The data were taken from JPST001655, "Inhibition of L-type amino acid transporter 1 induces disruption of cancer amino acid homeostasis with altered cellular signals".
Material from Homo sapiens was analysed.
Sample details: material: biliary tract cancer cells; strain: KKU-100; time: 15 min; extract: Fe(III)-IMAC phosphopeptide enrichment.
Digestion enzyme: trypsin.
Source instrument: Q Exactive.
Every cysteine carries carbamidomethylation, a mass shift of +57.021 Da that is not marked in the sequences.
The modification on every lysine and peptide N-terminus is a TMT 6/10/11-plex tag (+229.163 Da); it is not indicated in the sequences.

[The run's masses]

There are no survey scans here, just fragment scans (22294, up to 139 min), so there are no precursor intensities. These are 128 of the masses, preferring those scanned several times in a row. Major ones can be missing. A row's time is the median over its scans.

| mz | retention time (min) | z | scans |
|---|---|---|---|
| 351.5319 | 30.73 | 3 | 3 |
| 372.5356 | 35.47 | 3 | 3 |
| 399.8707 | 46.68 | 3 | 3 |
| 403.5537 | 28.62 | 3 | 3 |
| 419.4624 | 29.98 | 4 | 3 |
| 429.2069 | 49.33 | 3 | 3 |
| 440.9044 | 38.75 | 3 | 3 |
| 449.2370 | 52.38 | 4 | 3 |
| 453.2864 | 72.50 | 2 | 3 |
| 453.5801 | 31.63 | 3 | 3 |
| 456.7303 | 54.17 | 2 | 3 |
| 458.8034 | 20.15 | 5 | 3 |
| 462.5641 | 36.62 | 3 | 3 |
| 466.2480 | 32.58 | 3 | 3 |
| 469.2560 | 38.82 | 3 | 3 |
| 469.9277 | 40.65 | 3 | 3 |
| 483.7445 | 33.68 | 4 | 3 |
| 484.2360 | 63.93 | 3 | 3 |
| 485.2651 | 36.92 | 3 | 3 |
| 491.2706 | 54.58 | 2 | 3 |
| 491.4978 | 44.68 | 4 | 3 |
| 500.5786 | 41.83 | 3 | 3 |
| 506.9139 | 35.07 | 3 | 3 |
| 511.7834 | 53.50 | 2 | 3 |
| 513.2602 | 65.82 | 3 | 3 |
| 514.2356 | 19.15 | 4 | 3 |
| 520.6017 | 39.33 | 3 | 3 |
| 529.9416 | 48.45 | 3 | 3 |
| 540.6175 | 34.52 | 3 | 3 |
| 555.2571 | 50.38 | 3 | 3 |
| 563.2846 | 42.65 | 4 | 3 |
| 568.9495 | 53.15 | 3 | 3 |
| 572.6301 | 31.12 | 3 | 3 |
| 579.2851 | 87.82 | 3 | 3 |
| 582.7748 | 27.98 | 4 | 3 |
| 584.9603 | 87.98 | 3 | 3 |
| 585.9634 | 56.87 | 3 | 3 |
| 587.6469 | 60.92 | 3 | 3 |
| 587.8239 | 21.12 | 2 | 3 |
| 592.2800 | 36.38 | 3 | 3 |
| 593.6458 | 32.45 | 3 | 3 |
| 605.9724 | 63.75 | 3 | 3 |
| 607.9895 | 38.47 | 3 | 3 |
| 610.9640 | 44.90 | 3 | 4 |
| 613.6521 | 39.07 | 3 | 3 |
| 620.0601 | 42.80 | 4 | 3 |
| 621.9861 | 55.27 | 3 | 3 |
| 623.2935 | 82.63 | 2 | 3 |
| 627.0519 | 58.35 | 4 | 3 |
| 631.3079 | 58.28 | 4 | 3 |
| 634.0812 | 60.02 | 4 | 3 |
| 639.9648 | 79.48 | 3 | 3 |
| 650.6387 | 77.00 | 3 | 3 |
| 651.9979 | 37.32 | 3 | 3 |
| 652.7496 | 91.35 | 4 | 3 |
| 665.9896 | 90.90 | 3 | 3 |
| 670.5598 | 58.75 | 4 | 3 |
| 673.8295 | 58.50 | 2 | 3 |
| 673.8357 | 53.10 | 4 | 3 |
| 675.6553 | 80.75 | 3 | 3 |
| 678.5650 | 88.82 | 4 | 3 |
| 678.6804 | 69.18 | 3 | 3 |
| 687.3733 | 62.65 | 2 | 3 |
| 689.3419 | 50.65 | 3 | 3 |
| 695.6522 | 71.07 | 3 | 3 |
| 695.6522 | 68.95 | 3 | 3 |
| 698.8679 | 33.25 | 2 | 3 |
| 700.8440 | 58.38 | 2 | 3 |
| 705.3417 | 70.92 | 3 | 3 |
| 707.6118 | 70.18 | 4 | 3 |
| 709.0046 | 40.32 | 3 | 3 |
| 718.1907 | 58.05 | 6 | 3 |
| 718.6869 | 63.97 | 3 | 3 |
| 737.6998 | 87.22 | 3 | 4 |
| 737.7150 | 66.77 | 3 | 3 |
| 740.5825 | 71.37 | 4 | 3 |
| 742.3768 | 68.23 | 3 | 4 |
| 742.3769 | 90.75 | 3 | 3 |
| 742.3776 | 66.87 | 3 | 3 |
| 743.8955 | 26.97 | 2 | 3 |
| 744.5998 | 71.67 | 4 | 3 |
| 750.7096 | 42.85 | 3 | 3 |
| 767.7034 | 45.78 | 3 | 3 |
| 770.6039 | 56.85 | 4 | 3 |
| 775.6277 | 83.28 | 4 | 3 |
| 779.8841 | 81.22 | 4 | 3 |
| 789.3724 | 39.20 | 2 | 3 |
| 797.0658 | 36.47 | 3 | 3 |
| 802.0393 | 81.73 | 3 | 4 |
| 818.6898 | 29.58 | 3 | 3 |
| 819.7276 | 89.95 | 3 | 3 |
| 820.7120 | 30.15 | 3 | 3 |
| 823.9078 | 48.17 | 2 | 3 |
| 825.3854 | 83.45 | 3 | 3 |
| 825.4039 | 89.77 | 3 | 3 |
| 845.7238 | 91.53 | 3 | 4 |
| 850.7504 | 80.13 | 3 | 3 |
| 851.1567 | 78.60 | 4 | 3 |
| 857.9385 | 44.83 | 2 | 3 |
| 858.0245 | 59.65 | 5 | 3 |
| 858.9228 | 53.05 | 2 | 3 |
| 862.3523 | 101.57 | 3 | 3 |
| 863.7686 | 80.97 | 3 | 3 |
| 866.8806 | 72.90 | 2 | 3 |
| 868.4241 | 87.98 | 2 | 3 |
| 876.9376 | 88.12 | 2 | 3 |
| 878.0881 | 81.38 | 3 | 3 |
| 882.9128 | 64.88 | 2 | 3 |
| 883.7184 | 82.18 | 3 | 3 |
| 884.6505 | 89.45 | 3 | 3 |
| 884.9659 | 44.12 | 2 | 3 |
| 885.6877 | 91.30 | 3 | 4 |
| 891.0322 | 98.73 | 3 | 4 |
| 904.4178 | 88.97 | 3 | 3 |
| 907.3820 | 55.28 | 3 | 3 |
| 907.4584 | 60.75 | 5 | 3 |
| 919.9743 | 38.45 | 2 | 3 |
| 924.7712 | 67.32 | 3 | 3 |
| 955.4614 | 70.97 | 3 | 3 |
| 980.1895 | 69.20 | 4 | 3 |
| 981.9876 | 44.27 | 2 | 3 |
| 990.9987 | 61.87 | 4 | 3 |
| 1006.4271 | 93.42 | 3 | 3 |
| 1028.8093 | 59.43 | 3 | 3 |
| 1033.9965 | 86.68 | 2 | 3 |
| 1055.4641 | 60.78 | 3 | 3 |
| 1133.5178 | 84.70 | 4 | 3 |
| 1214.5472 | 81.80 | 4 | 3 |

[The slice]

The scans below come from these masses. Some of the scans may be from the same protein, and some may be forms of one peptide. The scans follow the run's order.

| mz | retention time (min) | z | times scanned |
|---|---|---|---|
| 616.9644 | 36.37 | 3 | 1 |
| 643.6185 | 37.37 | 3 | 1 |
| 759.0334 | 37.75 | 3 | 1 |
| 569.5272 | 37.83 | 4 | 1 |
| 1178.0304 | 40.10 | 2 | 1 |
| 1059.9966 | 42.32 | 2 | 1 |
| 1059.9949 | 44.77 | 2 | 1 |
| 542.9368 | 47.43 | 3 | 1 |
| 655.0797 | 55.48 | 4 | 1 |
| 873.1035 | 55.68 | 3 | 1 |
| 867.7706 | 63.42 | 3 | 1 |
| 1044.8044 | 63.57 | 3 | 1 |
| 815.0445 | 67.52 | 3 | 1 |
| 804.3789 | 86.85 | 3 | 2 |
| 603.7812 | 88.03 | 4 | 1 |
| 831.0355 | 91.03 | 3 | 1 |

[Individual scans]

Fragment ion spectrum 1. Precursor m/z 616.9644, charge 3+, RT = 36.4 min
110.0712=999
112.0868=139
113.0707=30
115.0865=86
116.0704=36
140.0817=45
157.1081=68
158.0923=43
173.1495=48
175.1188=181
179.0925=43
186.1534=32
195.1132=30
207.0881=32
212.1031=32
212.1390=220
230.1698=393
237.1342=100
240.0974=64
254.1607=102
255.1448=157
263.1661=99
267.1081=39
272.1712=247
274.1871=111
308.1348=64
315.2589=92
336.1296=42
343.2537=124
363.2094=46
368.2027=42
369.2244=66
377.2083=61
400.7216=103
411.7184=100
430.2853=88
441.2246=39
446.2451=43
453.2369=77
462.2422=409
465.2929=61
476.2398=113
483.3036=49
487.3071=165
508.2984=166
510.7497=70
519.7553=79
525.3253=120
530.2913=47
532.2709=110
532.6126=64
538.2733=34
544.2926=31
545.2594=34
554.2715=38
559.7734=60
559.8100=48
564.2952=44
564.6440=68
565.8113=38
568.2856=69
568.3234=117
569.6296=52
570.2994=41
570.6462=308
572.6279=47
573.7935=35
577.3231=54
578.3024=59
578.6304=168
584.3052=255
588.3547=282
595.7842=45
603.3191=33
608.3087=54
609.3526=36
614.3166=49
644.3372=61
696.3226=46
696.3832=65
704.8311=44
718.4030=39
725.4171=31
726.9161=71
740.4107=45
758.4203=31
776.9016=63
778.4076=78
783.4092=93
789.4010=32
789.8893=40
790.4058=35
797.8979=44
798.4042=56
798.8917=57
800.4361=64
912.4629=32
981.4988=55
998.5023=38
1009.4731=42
Proposed sequence: LSGEHS[Phospho]ESSTPRPR - very strong
Source protein: Pogo transposable element with ZNF domain (POGZ, Q7Z3K3)
Fragment assignments: 110.07 = H immonium | 112.09 = R-NH3 immonium | 157.11 = y1-H2O | 158.09 = y1-NH3 | 175.12 = y1 | 230.17 = intact tag | 254.16 = y2-H2O | 255.14 = y2-NH3 | 263.17 = y4²⁺ | 267.11 = internal-EH | 272.17 = y2 | 315.26 = a1 | 343.25 = b1 | 368.20 = b5-H2O²⁺ | 377.21 = b5²⁺ | 400.72 = y7²⁺ | 411.72 = b6-H3PO4²⁺ | 430.29 = b2 | 476.24 = b7-H3PO4²⁺ | 487.31 = b3 | 508.30 = y4-NH3 | 519.76 = b8-H3PO4²⁺ | 525.33 = y4 | 568.29 = y10-H3PO4²⁺ | 584.31 = prec-H3PO4³⁺ | 696.38 = y6-NH3 | 704.83 = y13-H3PO4²⁺ | 783.41 = y7-NH3 | 800.44 = y7 | 998.50 = y9-H3PO4

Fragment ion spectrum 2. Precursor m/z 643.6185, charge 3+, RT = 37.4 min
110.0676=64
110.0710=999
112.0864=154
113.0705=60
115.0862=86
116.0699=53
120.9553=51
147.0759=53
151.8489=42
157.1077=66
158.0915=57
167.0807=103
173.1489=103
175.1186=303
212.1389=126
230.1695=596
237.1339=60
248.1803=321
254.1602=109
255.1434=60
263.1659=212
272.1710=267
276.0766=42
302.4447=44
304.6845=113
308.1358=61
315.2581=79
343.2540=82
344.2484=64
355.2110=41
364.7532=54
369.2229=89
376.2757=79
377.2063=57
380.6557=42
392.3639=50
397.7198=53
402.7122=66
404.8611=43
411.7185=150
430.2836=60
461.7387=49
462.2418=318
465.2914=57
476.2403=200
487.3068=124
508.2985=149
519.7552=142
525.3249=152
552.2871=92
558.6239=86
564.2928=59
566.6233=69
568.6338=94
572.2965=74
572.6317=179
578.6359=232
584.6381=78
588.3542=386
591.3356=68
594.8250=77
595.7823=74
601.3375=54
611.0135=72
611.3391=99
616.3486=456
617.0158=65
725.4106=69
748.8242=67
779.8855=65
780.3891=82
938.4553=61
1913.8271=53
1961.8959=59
Compared with scan 1, this peptide measures about 79.96 Da heavier. Recurring here: that scan's b1, b2, b3, b5²⁺, y1, y2, y4 and y4²⁺.
Proposed sequence: LSGEHS[Phospho]ESST[Phospho]PRPR - strong
Source protein: Pogo transposable element with ZNF domain (POGZ, Q7Z3K3)
Fragment assignments: 110.07 = H immonium | 112.09 = R-NH3 immonium | 157.11 = y1-H2O | 158.09 = y1-NH3 | 175.12 = y1 | 230.17 = intact tag | 254.16 = y2-H2O | 255.14 = y2-NH3 | 263.17 = y4²⁺ | 272.17 = y2 | 304.68 = y5-H3PO4²⁺ | 315.26 = a1 | 343.25 = b1 | 377.21 = b5²⁺ | 411.72 = b6-H3PO4²⁺ | 430.28 = b2 | 476.24 = b7-H3PO4²⁺ | 487.31 = b3 | 508.30 = y4-NH3 | 519.76 = b8-H3PO4²⁺ | 525.32 = y4 | 588.35 = a4 | 616.35 = b4

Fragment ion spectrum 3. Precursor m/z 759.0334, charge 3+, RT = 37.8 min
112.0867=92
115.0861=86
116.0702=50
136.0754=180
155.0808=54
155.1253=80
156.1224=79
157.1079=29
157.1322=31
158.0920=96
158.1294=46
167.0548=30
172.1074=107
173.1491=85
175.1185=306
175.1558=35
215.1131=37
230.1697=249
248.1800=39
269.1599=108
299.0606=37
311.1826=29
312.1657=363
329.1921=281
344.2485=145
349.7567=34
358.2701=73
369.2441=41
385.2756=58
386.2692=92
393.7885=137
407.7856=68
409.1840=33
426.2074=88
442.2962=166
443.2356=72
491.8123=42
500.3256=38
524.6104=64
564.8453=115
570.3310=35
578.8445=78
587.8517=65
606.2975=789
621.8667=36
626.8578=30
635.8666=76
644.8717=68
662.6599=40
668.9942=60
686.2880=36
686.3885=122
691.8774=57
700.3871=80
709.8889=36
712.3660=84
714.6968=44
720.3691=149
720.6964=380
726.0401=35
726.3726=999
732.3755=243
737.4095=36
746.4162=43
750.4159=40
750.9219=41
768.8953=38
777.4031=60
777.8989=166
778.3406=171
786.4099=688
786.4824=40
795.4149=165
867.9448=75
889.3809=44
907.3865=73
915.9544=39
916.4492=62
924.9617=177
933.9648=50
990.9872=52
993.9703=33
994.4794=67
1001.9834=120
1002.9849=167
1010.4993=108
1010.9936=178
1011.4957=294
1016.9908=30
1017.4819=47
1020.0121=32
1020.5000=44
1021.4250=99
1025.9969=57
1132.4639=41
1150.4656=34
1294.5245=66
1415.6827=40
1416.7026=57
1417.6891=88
Proposed sequence: RKAS[Phospho]GSENEGDYNPGR - very strong
Source protein: DNA topoisomerase 2-beta (TOP2B, Q02880)
Fragment assignments: 112.09 = R-NH3 immonium | 136.08 = Y immonium | 155.08 = internal-PG | 157.11 = y1-H2O | 158.09 = y1-NH3 | 175.12 = y1 | 215.11 = y2-NH3 | 230.17 = intact tag | 311.18 = y3-H2O | 312.17 = y3-NH3 | 329.19 = y3 | 386.27 = b1 | 407.79 = b3²⁺ | 426.21 = y4-NH3 | 442.30 = b4-H3PO4²⁺ | 443.24 = y4 | 578.84 = b7-H3PO4²⁺ | 606.30 = y5 | 635.87 = b8-H3PO4²⁺ | 700.39 = b9-H3PO4²⁺ | 726.37 = prec-H3PO4³⁺ | 778.34 = y7 | 786.41 = b11-H3PO4²⁺ | 867.94 = b12-H3PO4²⁺ | 889.38 = y8-H2O | 907.39 = y8 | 924.96 = b13-H3PO4²⁺ | 1021.43 = y9 | 1132.46 = y10-H2O | 1150.47 = y10 | 1294.52 = y12

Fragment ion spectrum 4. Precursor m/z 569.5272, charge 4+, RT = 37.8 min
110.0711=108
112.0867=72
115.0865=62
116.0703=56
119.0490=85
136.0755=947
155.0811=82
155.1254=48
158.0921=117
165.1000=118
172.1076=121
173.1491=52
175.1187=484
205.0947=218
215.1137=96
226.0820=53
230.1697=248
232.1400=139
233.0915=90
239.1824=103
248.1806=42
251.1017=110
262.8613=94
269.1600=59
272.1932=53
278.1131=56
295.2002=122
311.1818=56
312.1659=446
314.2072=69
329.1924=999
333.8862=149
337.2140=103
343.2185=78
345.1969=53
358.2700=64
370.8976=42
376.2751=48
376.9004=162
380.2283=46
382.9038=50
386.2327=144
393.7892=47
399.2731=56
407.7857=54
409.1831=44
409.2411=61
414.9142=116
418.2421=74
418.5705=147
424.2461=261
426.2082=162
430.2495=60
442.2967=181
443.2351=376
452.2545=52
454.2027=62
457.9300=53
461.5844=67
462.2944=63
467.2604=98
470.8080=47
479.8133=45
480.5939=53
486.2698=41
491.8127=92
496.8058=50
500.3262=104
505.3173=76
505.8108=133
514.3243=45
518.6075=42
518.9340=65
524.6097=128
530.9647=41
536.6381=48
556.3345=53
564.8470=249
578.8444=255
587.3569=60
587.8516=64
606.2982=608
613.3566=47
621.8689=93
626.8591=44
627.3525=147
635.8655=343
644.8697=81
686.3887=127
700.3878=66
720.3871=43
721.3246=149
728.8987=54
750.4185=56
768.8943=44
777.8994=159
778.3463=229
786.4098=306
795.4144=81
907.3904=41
Same neutral mass as scan 3, at another charge and at about the same time. The peaks in common include scan 3's b3²⁺, y1, y3, y4, y5, y7 and y8.
Proposed sequence: RKAS[Phospho]GSENEGDYNPGR - strong; else RKASGS[Phospho]ENEGDYNPGR - very weak
Source protein: DNA topoisomerase 2-beta (TOP2B, Q02880)
Fragment assignments for the leading candidate: 112.09 = R-NH3 immonium | 136.08 = Y immonium | 155.08 = internal-PG | 158.09 = y1-NH3 | 165.10 = y3²⁺ | 175.12 = y1 | 215.11 = y2-NH3 | 230.17 = intact tag | 232.14 = y2 | 272.19 = b3³⁺ | 278.11 = internal-YN | 311.18 = y3-H2O | 312.17 = y3-NH3 | 329.19 = y3 | 399.27 = b3-NH3²⁺ | 407.79 = b3²⁺ | 426.21 = y4-NH3 | 442.30 = b4-H3PO4²⁺ | 443.24 = y4 | 454.20 = y8²⁺ | 470.81 = b5-H3PO4²⁺ | 514.32 = b6-H3PO4²⁺ | 578.84 = b7-H3PO4²⁺ | 606.30 = y5 | 635.87 = b8-H3PO4²⁺ | 700.39 = b9-H3PO4²⁺ | 721.32 = y6 | 728.90 = b10-H3PO4²⁺ | 778.35 = y7 | 786.41 = b11-H3PO4²⁺ | 907.39 = y8

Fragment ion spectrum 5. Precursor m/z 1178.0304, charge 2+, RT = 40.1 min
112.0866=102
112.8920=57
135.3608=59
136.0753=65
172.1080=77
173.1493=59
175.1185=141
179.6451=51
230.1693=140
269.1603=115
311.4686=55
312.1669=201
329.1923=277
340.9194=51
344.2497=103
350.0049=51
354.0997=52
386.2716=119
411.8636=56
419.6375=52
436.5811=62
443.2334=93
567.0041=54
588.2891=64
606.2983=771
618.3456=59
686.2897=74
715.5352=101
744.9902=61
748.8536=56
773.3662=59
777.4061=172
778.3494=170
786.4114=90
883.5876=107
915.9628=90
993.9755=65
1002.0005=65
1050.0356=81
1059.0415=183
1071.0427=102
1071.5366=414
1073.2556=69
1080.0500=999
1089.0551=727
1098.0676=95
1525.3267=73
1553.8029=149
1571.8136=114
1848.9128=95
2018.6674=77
Relative to scan 4, the neutral mass is about 79.97 Da heavier. Shared peaks include that scan's y1, y3, y4, y5 and y7.
Proposed sequence: RKAS[Phospho]GS[Phospho]ENEGDYNPGR - strong
Source protein: DNA topoisomerase 2-beta (TOP2B, Q02880)
Fragment assignments: 112.09 = R-NH3 immonium | 136.08 = Y immonium | 175.12 = y1 | 230.17 = intact tag | 312.17 = y3-NH3 | 329.19 = y3 | 386.27 = b1 | 443.23 = y4 | 606.30 = y5 | 715.54 = a2 | 778.35 = y7 | 883.59 = b4-H3PO4

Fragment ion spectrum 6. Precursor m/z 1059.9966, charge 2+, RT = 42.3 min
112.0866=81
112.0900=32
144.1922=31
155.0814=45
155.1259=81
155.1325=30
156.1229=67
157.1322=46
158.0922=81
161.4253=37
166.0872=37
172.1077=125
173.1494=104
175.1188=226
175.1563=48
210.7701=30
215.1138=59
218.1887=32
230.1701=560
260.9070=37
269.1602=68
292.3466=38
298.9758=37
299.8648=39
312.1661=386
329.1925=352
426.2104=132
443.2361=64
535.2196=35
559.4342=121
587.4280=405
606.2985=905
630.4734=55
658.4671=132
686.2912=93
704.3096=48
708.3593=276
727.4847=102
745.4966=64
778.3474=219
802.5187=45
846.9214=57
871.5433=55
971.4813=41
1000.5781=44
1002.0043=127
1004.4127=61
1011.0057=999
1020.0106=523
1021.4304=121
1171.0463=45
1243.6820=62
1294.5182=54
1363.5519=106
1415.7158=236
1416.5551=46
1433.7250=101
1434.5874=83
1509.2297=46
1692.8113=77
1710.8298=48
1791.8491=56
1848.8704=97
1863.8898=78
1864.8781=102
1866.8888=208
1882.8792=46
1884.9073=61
Against scan 3, the neutral mass is about 156.10 Da lighter. The peaks in common include that scan's y1, y3, y4, y5, y7 and y9.
Proposed sequence: KASGS[Phospho]ENEGDYNPGR - strong
Source protein: DNA topoisomerase 2-beta (TOP2B, Q02880)
Fragment assignments: 112.09 = R-NH3 immonium | 155.08 = internal-PG | 158.09 = y1-NH3 | 175.12 = y1 | 215.11 = y2-NH3 | 230.17 = intact tag | 312.17 = y3-NH3 | 329.19 = y3 | 426.21 = y4-NH3 | 443.24 = y4 | 559.43 = a1 | 587.43 = b1 | 606.30 = y5 | 630.47 = a2 | 658.47 = b2 | 708.36 = b10-H3PO4²⁺ | 727.48 = b3-H2O | 745.50 = b3 | 778.35 = y7 | 802.52 = b4 | 846.92 = b12-H3PO4²⁺ | 871.54 = b5-H3PO4 | 1000.58 = b6-H3PO4 | 1004.41 = y9-NH3 | 1011.01 = prec-H3PO4²⁺ | 1021.43 = y9 | 1363.55 = y13-H3PO4 | 1415.72 = b10-H3PO4 | 1434.59 = y14-H3PO4 | 1692.81 = b12-H3PO4

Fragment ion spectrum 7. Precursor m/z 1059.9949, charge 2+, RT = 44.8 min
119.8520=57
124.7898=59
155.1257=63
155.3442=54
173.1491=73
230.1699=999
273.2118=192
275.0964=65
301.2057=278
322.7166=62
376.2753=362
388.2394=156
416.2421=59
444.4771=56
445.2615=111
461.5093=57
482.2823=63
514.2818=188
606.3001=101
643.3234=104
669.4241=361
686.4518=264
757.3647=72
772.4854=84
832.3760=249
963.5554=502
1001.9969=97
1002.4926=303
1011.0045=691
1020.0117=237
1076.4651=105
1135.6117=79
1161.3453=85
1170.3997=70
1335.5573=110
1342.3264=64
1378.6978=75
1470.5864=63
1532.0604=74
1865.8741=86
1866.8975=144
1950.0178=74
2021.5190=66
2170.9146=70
Proposed sequence: ASGS[Phospho]ENEGDYNPGRK - very strong
Source protein: DNA topoisomerase 2-beta (TOP2B, Q02880)
Fragment assignments: 230.17 = intact tag | 273.21 = a1 | 301.21 = b1 | 376.28 = y1 | 388.24 = b2 | 445.26 = b3 | 514.28 = b4-H3PO4 | 643.32 = b5-H3PO4 | 669.42 = y4-NH3 | 686.45 = y4 | 757.36 = b6-H3PO4 | 963.56 = y6 | 1011.00 = prec-H3PO4²⁺ | 1135.61 = y8 | 1335.56 = b11-H3PO4 | 1378.70 = y10

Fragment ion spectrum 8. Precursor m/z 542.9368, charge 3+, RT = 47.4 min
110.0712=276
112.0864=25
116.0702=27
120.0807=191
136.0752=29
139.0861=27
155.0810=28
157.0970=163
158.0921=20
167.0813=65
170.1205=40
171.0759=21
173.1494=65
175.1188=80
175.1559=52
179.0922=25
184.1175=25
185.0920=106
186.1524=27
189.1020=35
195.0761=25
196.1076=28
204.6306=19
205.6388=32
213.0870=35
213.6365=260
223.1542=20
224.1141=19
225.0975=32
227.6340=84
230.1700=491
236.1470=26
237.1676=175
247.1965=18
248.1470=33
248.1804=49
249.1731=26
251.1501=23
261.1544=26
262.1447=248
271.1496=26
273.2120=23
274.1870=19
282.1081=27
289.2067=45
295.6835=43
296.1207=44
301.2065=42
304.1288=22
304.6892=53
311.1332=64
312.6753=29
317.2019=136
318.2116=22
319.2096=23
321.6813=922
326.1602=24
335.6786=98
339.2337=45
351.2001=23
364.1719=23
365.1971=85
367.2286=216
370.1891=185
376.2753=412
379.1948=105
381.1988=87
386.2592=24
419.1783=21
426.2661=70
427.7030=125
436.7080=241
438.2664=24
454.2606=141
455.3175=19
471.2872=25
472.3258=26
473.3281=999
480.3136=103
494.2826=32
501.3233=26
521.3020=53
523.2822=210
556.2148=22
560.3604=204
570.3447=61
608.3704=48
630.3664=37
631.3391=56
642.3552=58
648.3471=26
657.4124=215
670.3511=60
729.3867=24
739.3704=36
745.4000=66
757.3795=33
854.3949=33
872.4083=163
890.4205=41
Proposed sequence: SHS[Phospho]FSDPSPK - very strong
Source protein: Isoform 3 of Mitogen-activated protein kinase kinase kinase kinase 4 (MAP4K4, O95819-3) (or a close relative)
Fragment assignments: 110.07 = H immonium | 120.08 = F immonium | 157.10 = internal-PS-CO | 167.08 = internal-PS-H2O | 185.09 = internal-PS | 213.09 = internal-DP | 227.63 = b2²⁺ | 230.17 = intact tag | 237.17 = y2²⁺ | 262.14 = b3-H3PO4²⁺ | 289.21 = a1 | 311.13 = b3²⁺ | 317.20 = b1 | 335.68 = b4-H3PO4²⁺ | 376.28 = y1 | 379.19 = b5-H3PO4²⁺ | 419.18 = b5-H2O²⁺ | 426.27 = a2 | 436.71 = b6-H3PO4²⁺ | 454.26 = b2 | 455.32 = y2-H2O | 473.33 = y2 | 523.28 = b3-H3PO4 | 560.36 = y3 | 657.41 = y4 | 670.35 = b4-H3PO4 | 757.38 = b5-H3PO4 | 872.41 = b6-H3PO4

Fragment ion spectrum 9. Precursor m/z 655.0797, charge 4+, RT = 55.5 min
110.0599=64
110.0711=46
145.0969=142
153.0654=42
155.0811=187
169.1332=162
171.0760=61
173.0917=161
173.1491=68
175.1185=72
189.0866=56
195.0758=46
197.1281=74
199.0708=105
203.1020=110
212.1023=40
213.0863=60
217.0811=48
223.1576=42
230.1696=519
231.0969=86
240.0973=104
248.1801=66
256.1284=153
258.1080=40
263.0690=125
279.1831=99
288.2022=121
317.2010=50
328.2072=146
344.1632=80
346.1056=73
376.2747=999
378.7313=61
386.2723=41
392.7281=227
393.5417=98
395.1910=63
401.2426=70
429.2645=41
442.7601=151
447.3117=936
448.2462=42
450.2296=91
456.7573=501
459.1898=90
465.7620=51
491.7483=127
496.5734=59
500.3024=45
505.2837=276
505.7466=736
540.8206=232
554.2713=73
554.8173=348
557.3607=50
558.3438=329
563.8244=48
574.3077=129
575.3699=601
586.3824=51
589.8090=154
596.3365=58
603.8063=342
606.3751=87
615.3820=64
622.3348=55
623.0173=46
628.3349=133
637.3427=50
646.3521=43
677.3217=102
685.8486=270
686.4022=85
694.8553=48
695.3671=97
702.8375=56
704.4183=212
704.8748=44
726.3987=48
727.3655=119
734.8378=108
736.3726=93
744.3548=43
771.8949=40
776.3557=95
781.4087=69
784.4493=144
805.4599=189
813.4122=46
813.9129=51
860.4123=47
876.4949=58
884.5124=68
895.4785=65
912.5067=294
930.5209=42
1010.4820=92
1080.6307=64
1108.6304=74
Proposed sequence: RSLS[Phospho]EQPVM[Oxidation]DTATATEQAK - strong
Source protein: Negative elongation factor E (NELFE, P18615)
Fragment assignments: 145.10 = internal-TA-CO | 155.08 = internal-TA-H2O | 169.13 = internal-PV-CO | 173.09 = internal-TA | 189.09 = internal-DT-CO | 197.13 = internal-PV | 199.07 = internal-DT-H2O | 203.10 = internal-TE-CO | 213.09 = internal-TE-H2O | 217.08 = internal-DT | 230.17 = intact tag | 231.10 = internal-TE | 240.10 = internal-EQ-H2O | 258.11 = internal-EQ | 263.07 = internal-M[Oxidation]D | 328.21 = b4-H3PO4²⁺ | 344.16 = internal-PVM[Oxidation] | 376.27 = y1 | 386.27 = b1 | 392.73 = b5-H3PO4²⁺ | 447.31 = y2 | 456.76 = b6-H3PO4²⁺ | 459.19 = internal-PVM[Oxidation]D | 505.28 = b7-H3PO4²⁺ | 505.75 = b6²⁺ | 554.27 = b7²⁺ | 554.82 = b8-H3PO4²⁺ | 557.36 = y3-H2O | 558.34 = y3-NH3 | 575.37 = y3 | 586.38 = b3 | 603.81 = b8²⁺ | 628.33 = b9-H3PO4²⁺ | 677.32 = b9²⁺ | 685.85 = b10-H3PO4²⁺ | 686.40 = y4-H2O | 704.42 = y4 | 734.84 = b10²⁺ | 771.89 = b12-H3PO4²⁺ | 776.36 = b11-H2O²⁺ | 784.45 = b5-H3PO4 | 805.46 = y5 | 876.49 = y6 | 912.51 = b6-H3PO4 | 1010.48 = b6 | 1108.63 = b8-H3PO4

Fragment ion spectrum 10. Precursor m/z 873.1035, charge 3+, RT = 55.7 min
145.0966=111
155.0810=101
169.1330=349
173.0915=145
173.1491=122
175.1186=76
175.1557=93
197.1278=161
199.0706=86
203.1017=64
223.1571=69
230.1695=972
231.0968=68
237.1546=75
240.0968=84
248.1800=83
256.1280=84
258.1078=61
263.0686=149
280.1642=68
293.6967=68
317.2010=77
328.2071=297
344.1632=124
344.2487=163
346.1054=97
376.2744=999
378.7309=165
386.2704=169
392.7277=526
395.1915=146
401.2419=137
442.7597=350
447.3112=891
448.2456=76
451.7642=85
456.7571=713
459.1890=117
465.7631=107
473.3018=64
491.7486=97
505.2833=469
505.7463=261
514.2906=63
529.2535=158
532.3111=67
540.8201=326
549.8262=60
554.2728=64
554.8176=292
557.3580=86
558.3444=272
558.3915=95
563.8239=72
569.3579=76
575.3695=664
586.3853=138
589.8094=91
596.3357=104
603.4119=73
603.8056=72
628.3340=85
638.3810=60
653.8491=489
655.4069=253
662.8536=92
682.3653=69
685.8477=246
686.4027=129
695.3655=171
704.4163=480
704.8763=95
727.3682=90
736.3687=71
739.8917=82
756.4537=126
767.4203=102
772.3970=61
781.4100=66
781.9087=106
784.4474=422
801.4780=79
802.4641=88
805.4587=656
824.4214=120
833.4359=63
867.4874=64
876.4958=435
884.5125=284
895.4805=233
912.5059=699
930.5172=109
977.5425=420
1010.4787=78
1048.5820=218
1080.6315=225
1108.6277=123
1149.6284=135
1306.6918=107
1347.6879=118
Same neutral mass as scan 9, at another charge and at about the same time. Shared peaks include scan 9's b7²⁺, b8²⁺, y1, y2, y3, y4, y5 and y6.
Proposed sequence: RSLS[Phospho]EQPVM[Oxidation]DTATATEQAK - very strong
Source protein: Negative elongation factor E (NELFE, P18615)
Fragment assignments: 145.10 = internal-TA-CO | 155.08 = internal-TA-H2O | 169.13 = internal-PV-CO | 173.09 = internal-TA | 197.13 = internal-PV | 203.10 = internal-TE-CO | 230.17 = intact tag | 231.10 = internal-TE | 237.15 = b2²⁺ | 240.10 = internal-EQ-H2O | 258.11 = internal-EQ | 263.07 = internal-M[Oxidation]D | 293.70 = b3²⁺ | 328.21 = b4-H3PO4²⁺ | 344.16 = internal-PVM[Oxidation] | 376.27 = y1 | 386.27 = b1 | 392.73 = b5-H3PO4²⁺ | 447.31 = y2 | 456.76 = b6-H3PO4²⁺ | 459.19 = internal-PVM[Oxidation]D | 473.30 = b2 | 505.28 = b7-H3PO4²⁺ | 505.75 = b6²⁺ | 554.27 = b7²⁺ | 554.82 = b8-H3PO4²⁺ | 557.36 = y3-H2O | 558.34 = y3-NH3 | 558.39 = a3 | 569.36 = b3-NH3 | 575.37 = y3 | 586.39 = b3 | 603.81 = b8²⁺ | 628.33 = b9-H3PO4²⁺ | 655.41 = b4-H3PO4 | 685.85 = b10-H3PO4²⁺ | 686.40 = y4-H2O | 704.42 = y4 | 784.45 = b5-H3PO4 | 805.46 = y5 | 876.50 = y6 | 912.51 = b6-H3PO4 | 977.54 = y7 | 1010.48 = b6 | 1048.58 = y8 | 1108.63 = b8-H3PO4 | 1149.63 = y9 | 1347.69 = y11-CH4SO

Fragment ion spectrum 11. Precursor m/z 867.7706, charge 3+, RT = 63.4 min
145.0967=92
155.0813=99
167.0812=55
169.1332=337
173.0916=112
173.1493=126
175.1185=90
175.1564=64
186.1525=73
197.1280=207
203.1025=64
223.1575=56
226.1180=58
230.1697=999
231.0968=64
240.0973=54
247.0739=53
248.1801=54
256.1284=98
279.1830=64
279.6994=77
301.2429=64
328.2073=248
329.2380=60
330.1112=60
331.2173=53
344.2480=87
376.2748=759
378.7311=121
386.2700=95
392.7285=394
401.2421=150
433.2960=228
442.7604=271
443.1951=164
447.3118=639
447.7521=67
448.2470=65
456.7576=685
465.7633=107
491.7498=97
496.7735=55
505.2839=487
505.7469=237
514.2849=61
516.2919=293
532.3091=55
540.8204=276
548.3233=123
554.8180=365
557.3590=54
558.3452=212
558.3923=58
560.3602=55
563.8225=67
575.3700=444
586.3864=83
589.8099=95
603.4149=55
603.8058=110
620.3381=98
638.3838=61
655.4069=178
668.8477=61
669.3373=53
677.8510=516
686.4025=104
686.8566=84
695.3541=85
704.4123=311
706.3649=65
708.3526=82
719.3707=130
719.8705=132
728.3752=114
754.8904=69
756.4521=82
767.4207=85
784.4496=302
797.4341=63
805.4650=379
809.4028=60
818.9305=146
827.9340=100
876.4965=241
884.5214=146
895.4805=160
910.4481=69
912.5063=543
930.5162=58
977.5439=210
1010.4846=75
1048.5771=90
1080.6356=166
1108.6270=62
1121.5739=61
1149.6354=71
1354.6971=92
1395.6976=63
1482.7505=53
Compared with scan 10, the neutral mass is about 16.00 Da lighter. Shared peaks include scan 10's y2, y3, y4, y5, y6, y7, y8 and y9.
Proposed sequence: RSLS[Phospho]EQPVMDTATATEQAK - very strong
Source protein: Negative elongation factor E (NELFE, P18615)
Fragment assignments: 145.10 = internal-TA-CO | 155.08 = internal-TA-H2O | 169.13 = internal-PV-CO | 173.09 = internal-TA | 197.13 = internal-PV | 203.10 = internal-TE-CO | 226.12 = internal-QP | 230.17 = intact tag | 231.10 = internal-TE | 247.07 = internal-MD | 328.21 = b4-H3PO4²⁺ | 376.27 = y1 | 386.27 = b1 | 392.73 = b5-H3PO4²⁺ | 443.20 = internal-PVMD | 447.31 = y2 | 456.76 = b6-H3PO4²⁺ | 505.28 = b7-H3PO4²⁺ | 505.75 = b6²⁺ | 554.82 = b8-H3PO4²⁺ | 557.36 = y3-H2O | 558.35 = y3-NH3 | 558.39 = a3 | 575.37 = y3 | 586.39 = b3 | 603.81 = b8²⁺ | 620.34 = b9-H3PO4²⁺ | 655.41 = b4-H3PO4 | 677.85 = b10-H3PO4²⁺ | 686.40 = y4-H2O | 704.41 = y4 | 728.38 = b11-H3PO4²⁺ | 784.45 = b5-H3PO4 | 805.47 = y5 | 876.50 = y6 | 912.51 = b6-H3PO4 | 977.54 = y7 | 1010.48 = b6 | 1048.58 = y8 | 1108.63 = b8-H3PO4 | 1149.64 = y9 | 1354.70 = b10-H3PO4 | 1395.70 = y11

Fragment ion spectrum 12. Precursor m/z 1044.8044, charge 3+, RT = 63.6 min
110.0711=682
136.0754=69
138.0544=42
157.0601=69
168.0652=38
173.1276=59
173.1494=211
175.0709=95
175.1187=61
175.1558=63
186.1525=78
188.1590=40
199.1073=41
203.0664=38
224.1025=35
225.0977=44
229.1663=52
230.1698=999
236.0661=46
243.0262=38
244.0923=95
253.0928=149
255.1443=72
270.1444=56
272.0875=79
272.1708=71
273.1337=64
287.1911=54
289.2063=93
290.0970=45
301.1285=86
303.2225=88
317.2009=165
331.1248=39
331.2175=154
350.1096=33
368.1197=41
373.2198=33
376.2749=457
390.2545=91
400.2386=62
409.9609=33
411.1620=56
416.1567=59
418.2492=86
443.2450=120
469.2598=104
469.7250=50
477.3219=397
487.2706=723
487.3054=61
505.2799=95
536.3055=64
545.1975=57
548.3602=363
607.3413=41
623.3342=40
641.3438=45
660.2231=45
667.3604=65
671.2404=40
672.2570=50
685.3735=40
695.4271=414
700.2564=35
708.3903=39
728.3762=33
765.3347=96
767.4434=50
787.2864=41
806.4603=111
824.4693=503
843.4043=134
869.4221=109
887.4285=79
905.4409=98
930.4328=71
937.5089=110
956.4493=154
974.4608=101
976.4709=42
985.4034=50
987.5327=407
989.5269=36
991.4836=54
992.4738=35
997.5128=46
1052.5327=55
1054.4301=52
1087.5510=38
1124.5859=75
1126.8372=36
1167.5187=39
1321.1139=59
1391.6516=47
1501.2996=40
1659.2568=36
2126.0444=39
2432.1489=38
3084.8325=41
Proposed sequence: STS[Phospho]PTSDSISSSSSSADDHYEFATK - weak; else STSPT[Phospho]SDSISSSSSSADDHYEFATK - very weak; else STSPTS[Phospho]DSISSSSSSADDHYEFATK - very weak
Source protein: Forkhead box protein N3 (FOXN3, O00409)
Fragment assignments for the leading candidate: 110.07 = H immonium | 136.08 = Y immonium | 157.06 = internal-SS-H2O | 175.07 = internal-SS | 199.11 = internal-PT | 203.07 = internal-SD | 225.10 = internal-DH-CO | 230.17 = intact tag | 253.09 = internal-DH | 272.09 = internal-SDS-H2O | 273.13 = internal-HY-CO | 289.21 = a1 | 290.10 = internal-SDS | 301.13 = internal-HY | 317.20 = b1 | 368.12 = internal-DDH | 376.27 = y1 | 390.25 = a2 | 400.24 = b2-H2O | 416.16 = internal-DHY | 418.25 = b2 | 477.32 = y2 | 487.27 = b3-H3PO4 | 545.20 = internal-DHYE | 548.36 = y3 | 685.37 = b5-H3PO4 | 695.43 = y4 | 765.33 = b5-H2O | 806.46 = y5-H2O | 824.47 = y5 | 887.43 = b7-H3PO4 | 985.40 = b7 | 987.53 = y6 | 1054.43 = b8-H2O | 1087.55 = b9-H3PO4 | 1124.59 = y7 | 1167.52 = b9-H2O

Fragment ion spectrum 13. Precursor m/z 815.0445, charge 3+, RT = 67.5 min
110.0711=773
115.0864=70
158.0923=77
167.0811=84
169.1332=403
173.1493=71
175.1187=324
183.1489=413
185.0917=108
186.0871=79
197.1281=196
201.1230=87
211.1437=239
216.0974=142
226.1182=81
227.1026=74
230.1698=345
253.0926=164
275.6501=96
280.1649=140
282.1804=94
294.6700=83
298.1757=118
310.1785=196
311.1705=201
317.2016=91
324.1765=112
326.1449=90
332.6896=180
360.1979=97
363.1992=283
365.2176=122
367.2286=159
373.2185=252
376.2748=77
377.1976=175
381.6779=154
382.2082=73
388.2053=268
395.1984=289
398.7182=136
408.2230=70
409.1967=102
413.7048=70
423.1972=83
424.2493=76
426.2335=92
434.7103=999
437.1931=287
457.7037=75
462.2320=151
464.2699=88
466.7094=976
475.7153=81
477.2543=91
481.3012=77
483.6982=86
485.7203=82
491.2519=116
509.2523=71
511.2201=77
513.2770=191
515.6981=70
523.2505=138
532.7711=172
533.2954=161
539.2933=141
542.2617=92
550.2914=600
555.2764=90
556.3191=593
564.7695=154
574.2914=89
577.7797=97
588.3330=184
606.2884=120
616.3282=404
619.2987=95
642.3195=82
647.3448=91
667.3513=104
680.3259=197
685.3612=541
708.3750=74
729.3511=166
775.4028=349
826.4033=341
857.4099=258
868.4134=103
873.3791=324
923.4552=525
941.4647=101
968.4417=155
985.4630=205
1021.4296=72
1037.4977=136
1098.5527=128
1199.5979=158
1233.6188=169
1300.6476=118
Proposed sequence: SFS[Phospho]M[Oxidation]HDLTTIQGDEPVGQR - very strong
Source protein: Receptor expression-enhancing protein 3 (REEP3, Q6NUK4)
Fragment assignments: 110.07 = H immonium | 158.09 = y1-NH3 | 175.12 = y1 | 230.17 = intact tag | 317.20 = b1 | 360.20 = y3 | 382.21 = internal-PVGQ | 409.20 = b5-H3PO4²⁺ | 464.27 = b2 | 466.71 = b6-H3PO4²⁺ | 515.70 = b6²⁺ | 523.25 = b7-H3PO4²⁺ | 533.30 = b3-H3PO4 | 539.29 = y5-NH3 | 556.32 = y5 | 642.32 = y12-NH3²⁺ | 667.35 = y6-H2O | 680.33 = b4-H3PO4 | 685.36 = y6 | 857.41 = y8 | 968.44 = y9-NH3 | 985.46 = y9 | 1098.55 = y10 | 1199.60 = y11 | 1300.65 = y12

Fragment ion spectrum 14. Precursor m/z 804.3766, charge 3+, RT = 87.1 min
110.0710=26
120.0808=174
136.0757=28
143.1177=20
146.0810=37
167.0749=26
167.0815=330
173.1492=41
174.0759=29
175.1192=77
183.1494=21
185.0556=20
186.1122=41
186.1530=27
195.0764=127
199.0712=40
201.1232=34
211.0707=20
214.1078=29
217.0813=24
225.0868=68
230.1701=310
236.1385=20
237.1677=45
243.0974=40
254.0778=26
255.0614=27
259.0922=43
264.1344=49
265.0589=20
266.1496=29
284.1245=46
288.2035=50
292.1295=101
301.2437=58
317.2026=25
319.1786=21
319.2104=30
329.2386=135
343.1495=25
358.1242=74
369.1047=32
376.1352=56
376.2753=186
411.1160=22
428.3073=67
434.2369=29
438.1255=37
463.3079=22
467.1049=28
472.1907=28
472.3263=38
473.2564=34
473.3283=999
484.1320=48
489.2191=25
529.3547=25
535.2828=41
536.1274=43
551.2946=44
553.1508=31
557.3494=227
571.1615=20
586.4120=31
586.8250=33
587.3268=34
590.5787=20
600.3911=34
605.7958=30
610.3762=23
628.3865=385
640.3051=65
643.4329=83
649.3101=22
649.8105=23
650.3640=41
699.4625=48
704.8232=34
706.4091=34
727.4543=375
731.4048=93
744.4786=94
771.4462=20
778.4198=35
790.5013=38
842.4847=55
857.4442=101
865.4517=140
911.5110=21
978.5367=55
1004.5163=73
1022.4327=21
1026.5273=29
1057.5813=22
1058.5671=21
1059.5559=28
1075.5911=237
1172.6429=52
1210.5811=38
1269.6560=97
Proposed sequence: VVEAVNSDS[Phospho]DS[Phospho]EFGIPK - weak; else VVEAVNS[Phospho]DSDS[Phospho]EFGIPK - very weak; else VVEAVNS[Phospho]DS[Phospho]DSEFGIPK - very weak
Source protein: DNA topoisomerase 2-beta (TOP2B, Q02880)
Fragment assignments for the leading candidate: 120.08 = F immonium | 230.17 = intact tag | 237.17 = y2²⁺ | 301.24 = a1 | 329.24 = b1 | 376.28 = y1 | 428.31 = b2 | 473.33 = y2 | 529.35 = a3 | 557.35 = b3 | 586.41 = y3 | 600.39 = a4 | 610.38 = b4-H2O | 628.39 = b4 | 643.43 = y4 | 699.46 = a5 | 727.45 = b5 | 790.50 = y5 | 911.51 = b7-NH3 | 1026.53 = b8-NH3

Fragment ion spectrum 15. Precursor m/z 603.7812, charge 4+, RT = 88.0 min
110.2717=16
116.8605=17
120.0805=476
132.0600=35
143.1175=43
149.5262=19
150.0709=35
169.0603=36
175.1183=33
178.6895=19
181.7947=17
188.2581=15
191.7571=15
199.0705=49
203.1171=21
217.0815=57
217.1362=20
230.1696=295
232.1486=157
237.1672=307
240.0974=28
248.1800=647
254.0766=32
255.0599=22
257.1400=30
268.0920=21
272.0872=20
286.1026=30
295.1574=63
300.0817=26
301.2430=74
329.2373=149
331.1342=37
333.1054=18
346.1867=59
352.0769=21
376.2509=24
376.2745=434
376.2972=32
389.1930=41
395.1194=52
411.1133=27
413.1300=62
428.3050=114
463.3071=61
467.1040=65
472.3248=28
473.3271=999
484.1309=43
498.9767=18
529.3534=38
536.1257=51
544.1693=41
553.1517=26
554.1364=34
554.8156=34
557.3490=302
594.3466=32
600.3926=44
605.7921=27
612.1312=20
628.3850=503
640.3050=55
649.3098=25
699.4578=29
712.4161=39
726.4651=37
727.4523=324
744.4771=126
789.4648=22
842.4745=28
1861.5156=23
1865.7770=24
Proposed sequence: VVEAVN[Deamidated]S[Phospho]DSDS[Phospho]EFGIPK - moderate; else VVEAVNS[Phospho]DSDS[Phospho]EFGIPK with an M+1 precursor - very weak; else VVEAVNS[Phospho]DS[Phospho]DSEFGIPK with an M+1 precursor - very weak
Source protein: DNA topoisomerase 2-beta (TOP2B, Q02880), if the peptide is right
Fragment assignments for the leading candidate: 120.08 = F immonium | 230.17 = intact tag | 237.17 = y2²⁺ | 301.24 = a1 | 329.24 = b1 | 376.27 = y1 | 428.31 = b2 | 473.33 = y2 | 529.35 = a3 | 557.35 = b3 | 600.39 = a4 | 628.39 = b4 | 699.46 = a5 | 727.45 = b5 | 842.47 = b6

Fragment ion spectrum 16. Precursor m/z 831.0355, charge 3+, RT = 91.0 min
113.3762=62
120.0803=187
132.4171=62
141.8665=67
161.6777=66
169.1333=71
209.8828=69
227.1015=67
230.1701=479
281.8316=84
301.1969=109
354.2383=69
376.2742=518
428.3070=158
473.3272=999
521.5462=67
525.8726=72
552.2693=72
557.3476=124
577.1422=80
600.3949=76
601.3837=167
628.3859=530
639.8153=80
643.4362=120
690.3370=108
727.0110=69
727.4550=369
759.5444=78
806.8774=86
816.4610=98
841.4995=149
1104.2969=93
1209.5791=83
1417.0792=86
Proposed sequence: VVEAVNS[Phospho]DS[Phospho]DS[Phospho]EFGIPK - strong
Source protein: DNA topoisomerase 2-beta (TOP2B, Q02880)
Fragment assignments: 120.08 = F immonium | 230.17 = intact tag | 376.27 = y1 | 428.31 = b2 | 473.33 = y2 | 557.35 = b3 | 600.39 = a4 | 628.39 = b4 | 643.44 = y4 | 727.46 = b5 | 841.50 = b6

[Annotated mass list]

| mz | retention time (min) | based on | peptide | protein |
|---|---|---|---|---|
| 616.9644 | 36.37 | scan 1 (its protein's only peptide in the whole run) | LSGEHS[Phospho]ESSTPRPR | POGZ (rests on one peptide) |
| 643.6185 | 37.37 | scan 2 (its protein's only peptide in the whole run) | LSGEHS[Phospho]ESST[Phospho]PRPR | POGZ (rests on one peptide) |
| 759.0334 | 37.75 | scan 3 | RKAS[Phospho]GSENEGDYNPGR | TOP2B |
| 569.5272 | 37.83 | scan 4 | RKAS[Phospho]GSENEGDYNPGR (site uncertain) | TOP2B |
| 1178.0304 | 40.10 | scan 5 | RKAS[Phospho]GS[Phospho]ENEGDYNPGR | TOP2B |
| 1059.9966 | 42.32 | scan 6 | KASGS[Phospho]ENEGDYNPGR | TOP2B |
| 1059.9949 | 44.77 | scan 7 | ASGS[Phospho]ENEGDYNPGRK | TOP2B |
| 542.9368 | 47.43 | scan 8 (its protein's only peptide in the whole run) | SHS[Phospho]FSDPSPK | MAP4K4 (or a close relative) (rests on one peptide) |
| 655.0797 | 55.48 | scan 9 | RSLS[Phospho]EQPVM[Oxidation]DTATATEQAK | NELFE |
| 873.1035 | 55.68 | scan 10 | RSLS[Phospho]EQPVM[Oxidation]DTATATEQAK | NELFE |
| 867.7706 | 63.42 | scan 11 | RSLS[Phospho]EQPVMDTATATEQAK | NELFE |
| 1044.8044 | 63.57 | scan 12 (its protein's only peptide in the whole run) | STS[Phospho]PTSDSISSSSSSADDHYEFATK (site uncertain) | FOXN3 (rests on one peptide) |
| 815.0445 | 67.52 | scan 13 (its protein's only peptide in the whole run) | SFS[Phospho]M[Oxidation]HDLTTIQGDEPVGQR | REEP3 (rests on one peptide) |
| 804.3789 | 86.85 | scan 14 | VVEAVNSDS[Phospho]DS[Phospho]EFGIPK (site uncertain) | TOP2B |
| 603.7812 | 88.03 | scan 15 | VVEAVN[Deamidated]S[Phospho]DSDS[Phospho]EFGIPK (uncertain) | TOP2B, if the peptide is right |
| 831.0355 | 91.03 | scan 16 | VVEAVNS[Phospho]DS[Phospho]DS[Phospho]EFGIPK | TOP2B |

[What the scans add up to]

- Scans 3, 4, 5, 6, 7, 14 and 16: 4 peptides of DNA topoisomerase 2-beta (TOP2B, Q02880). These scans cover residues 1516-1532 and 1547-1563 of its 1626 residues. Scan 15 may belong here too.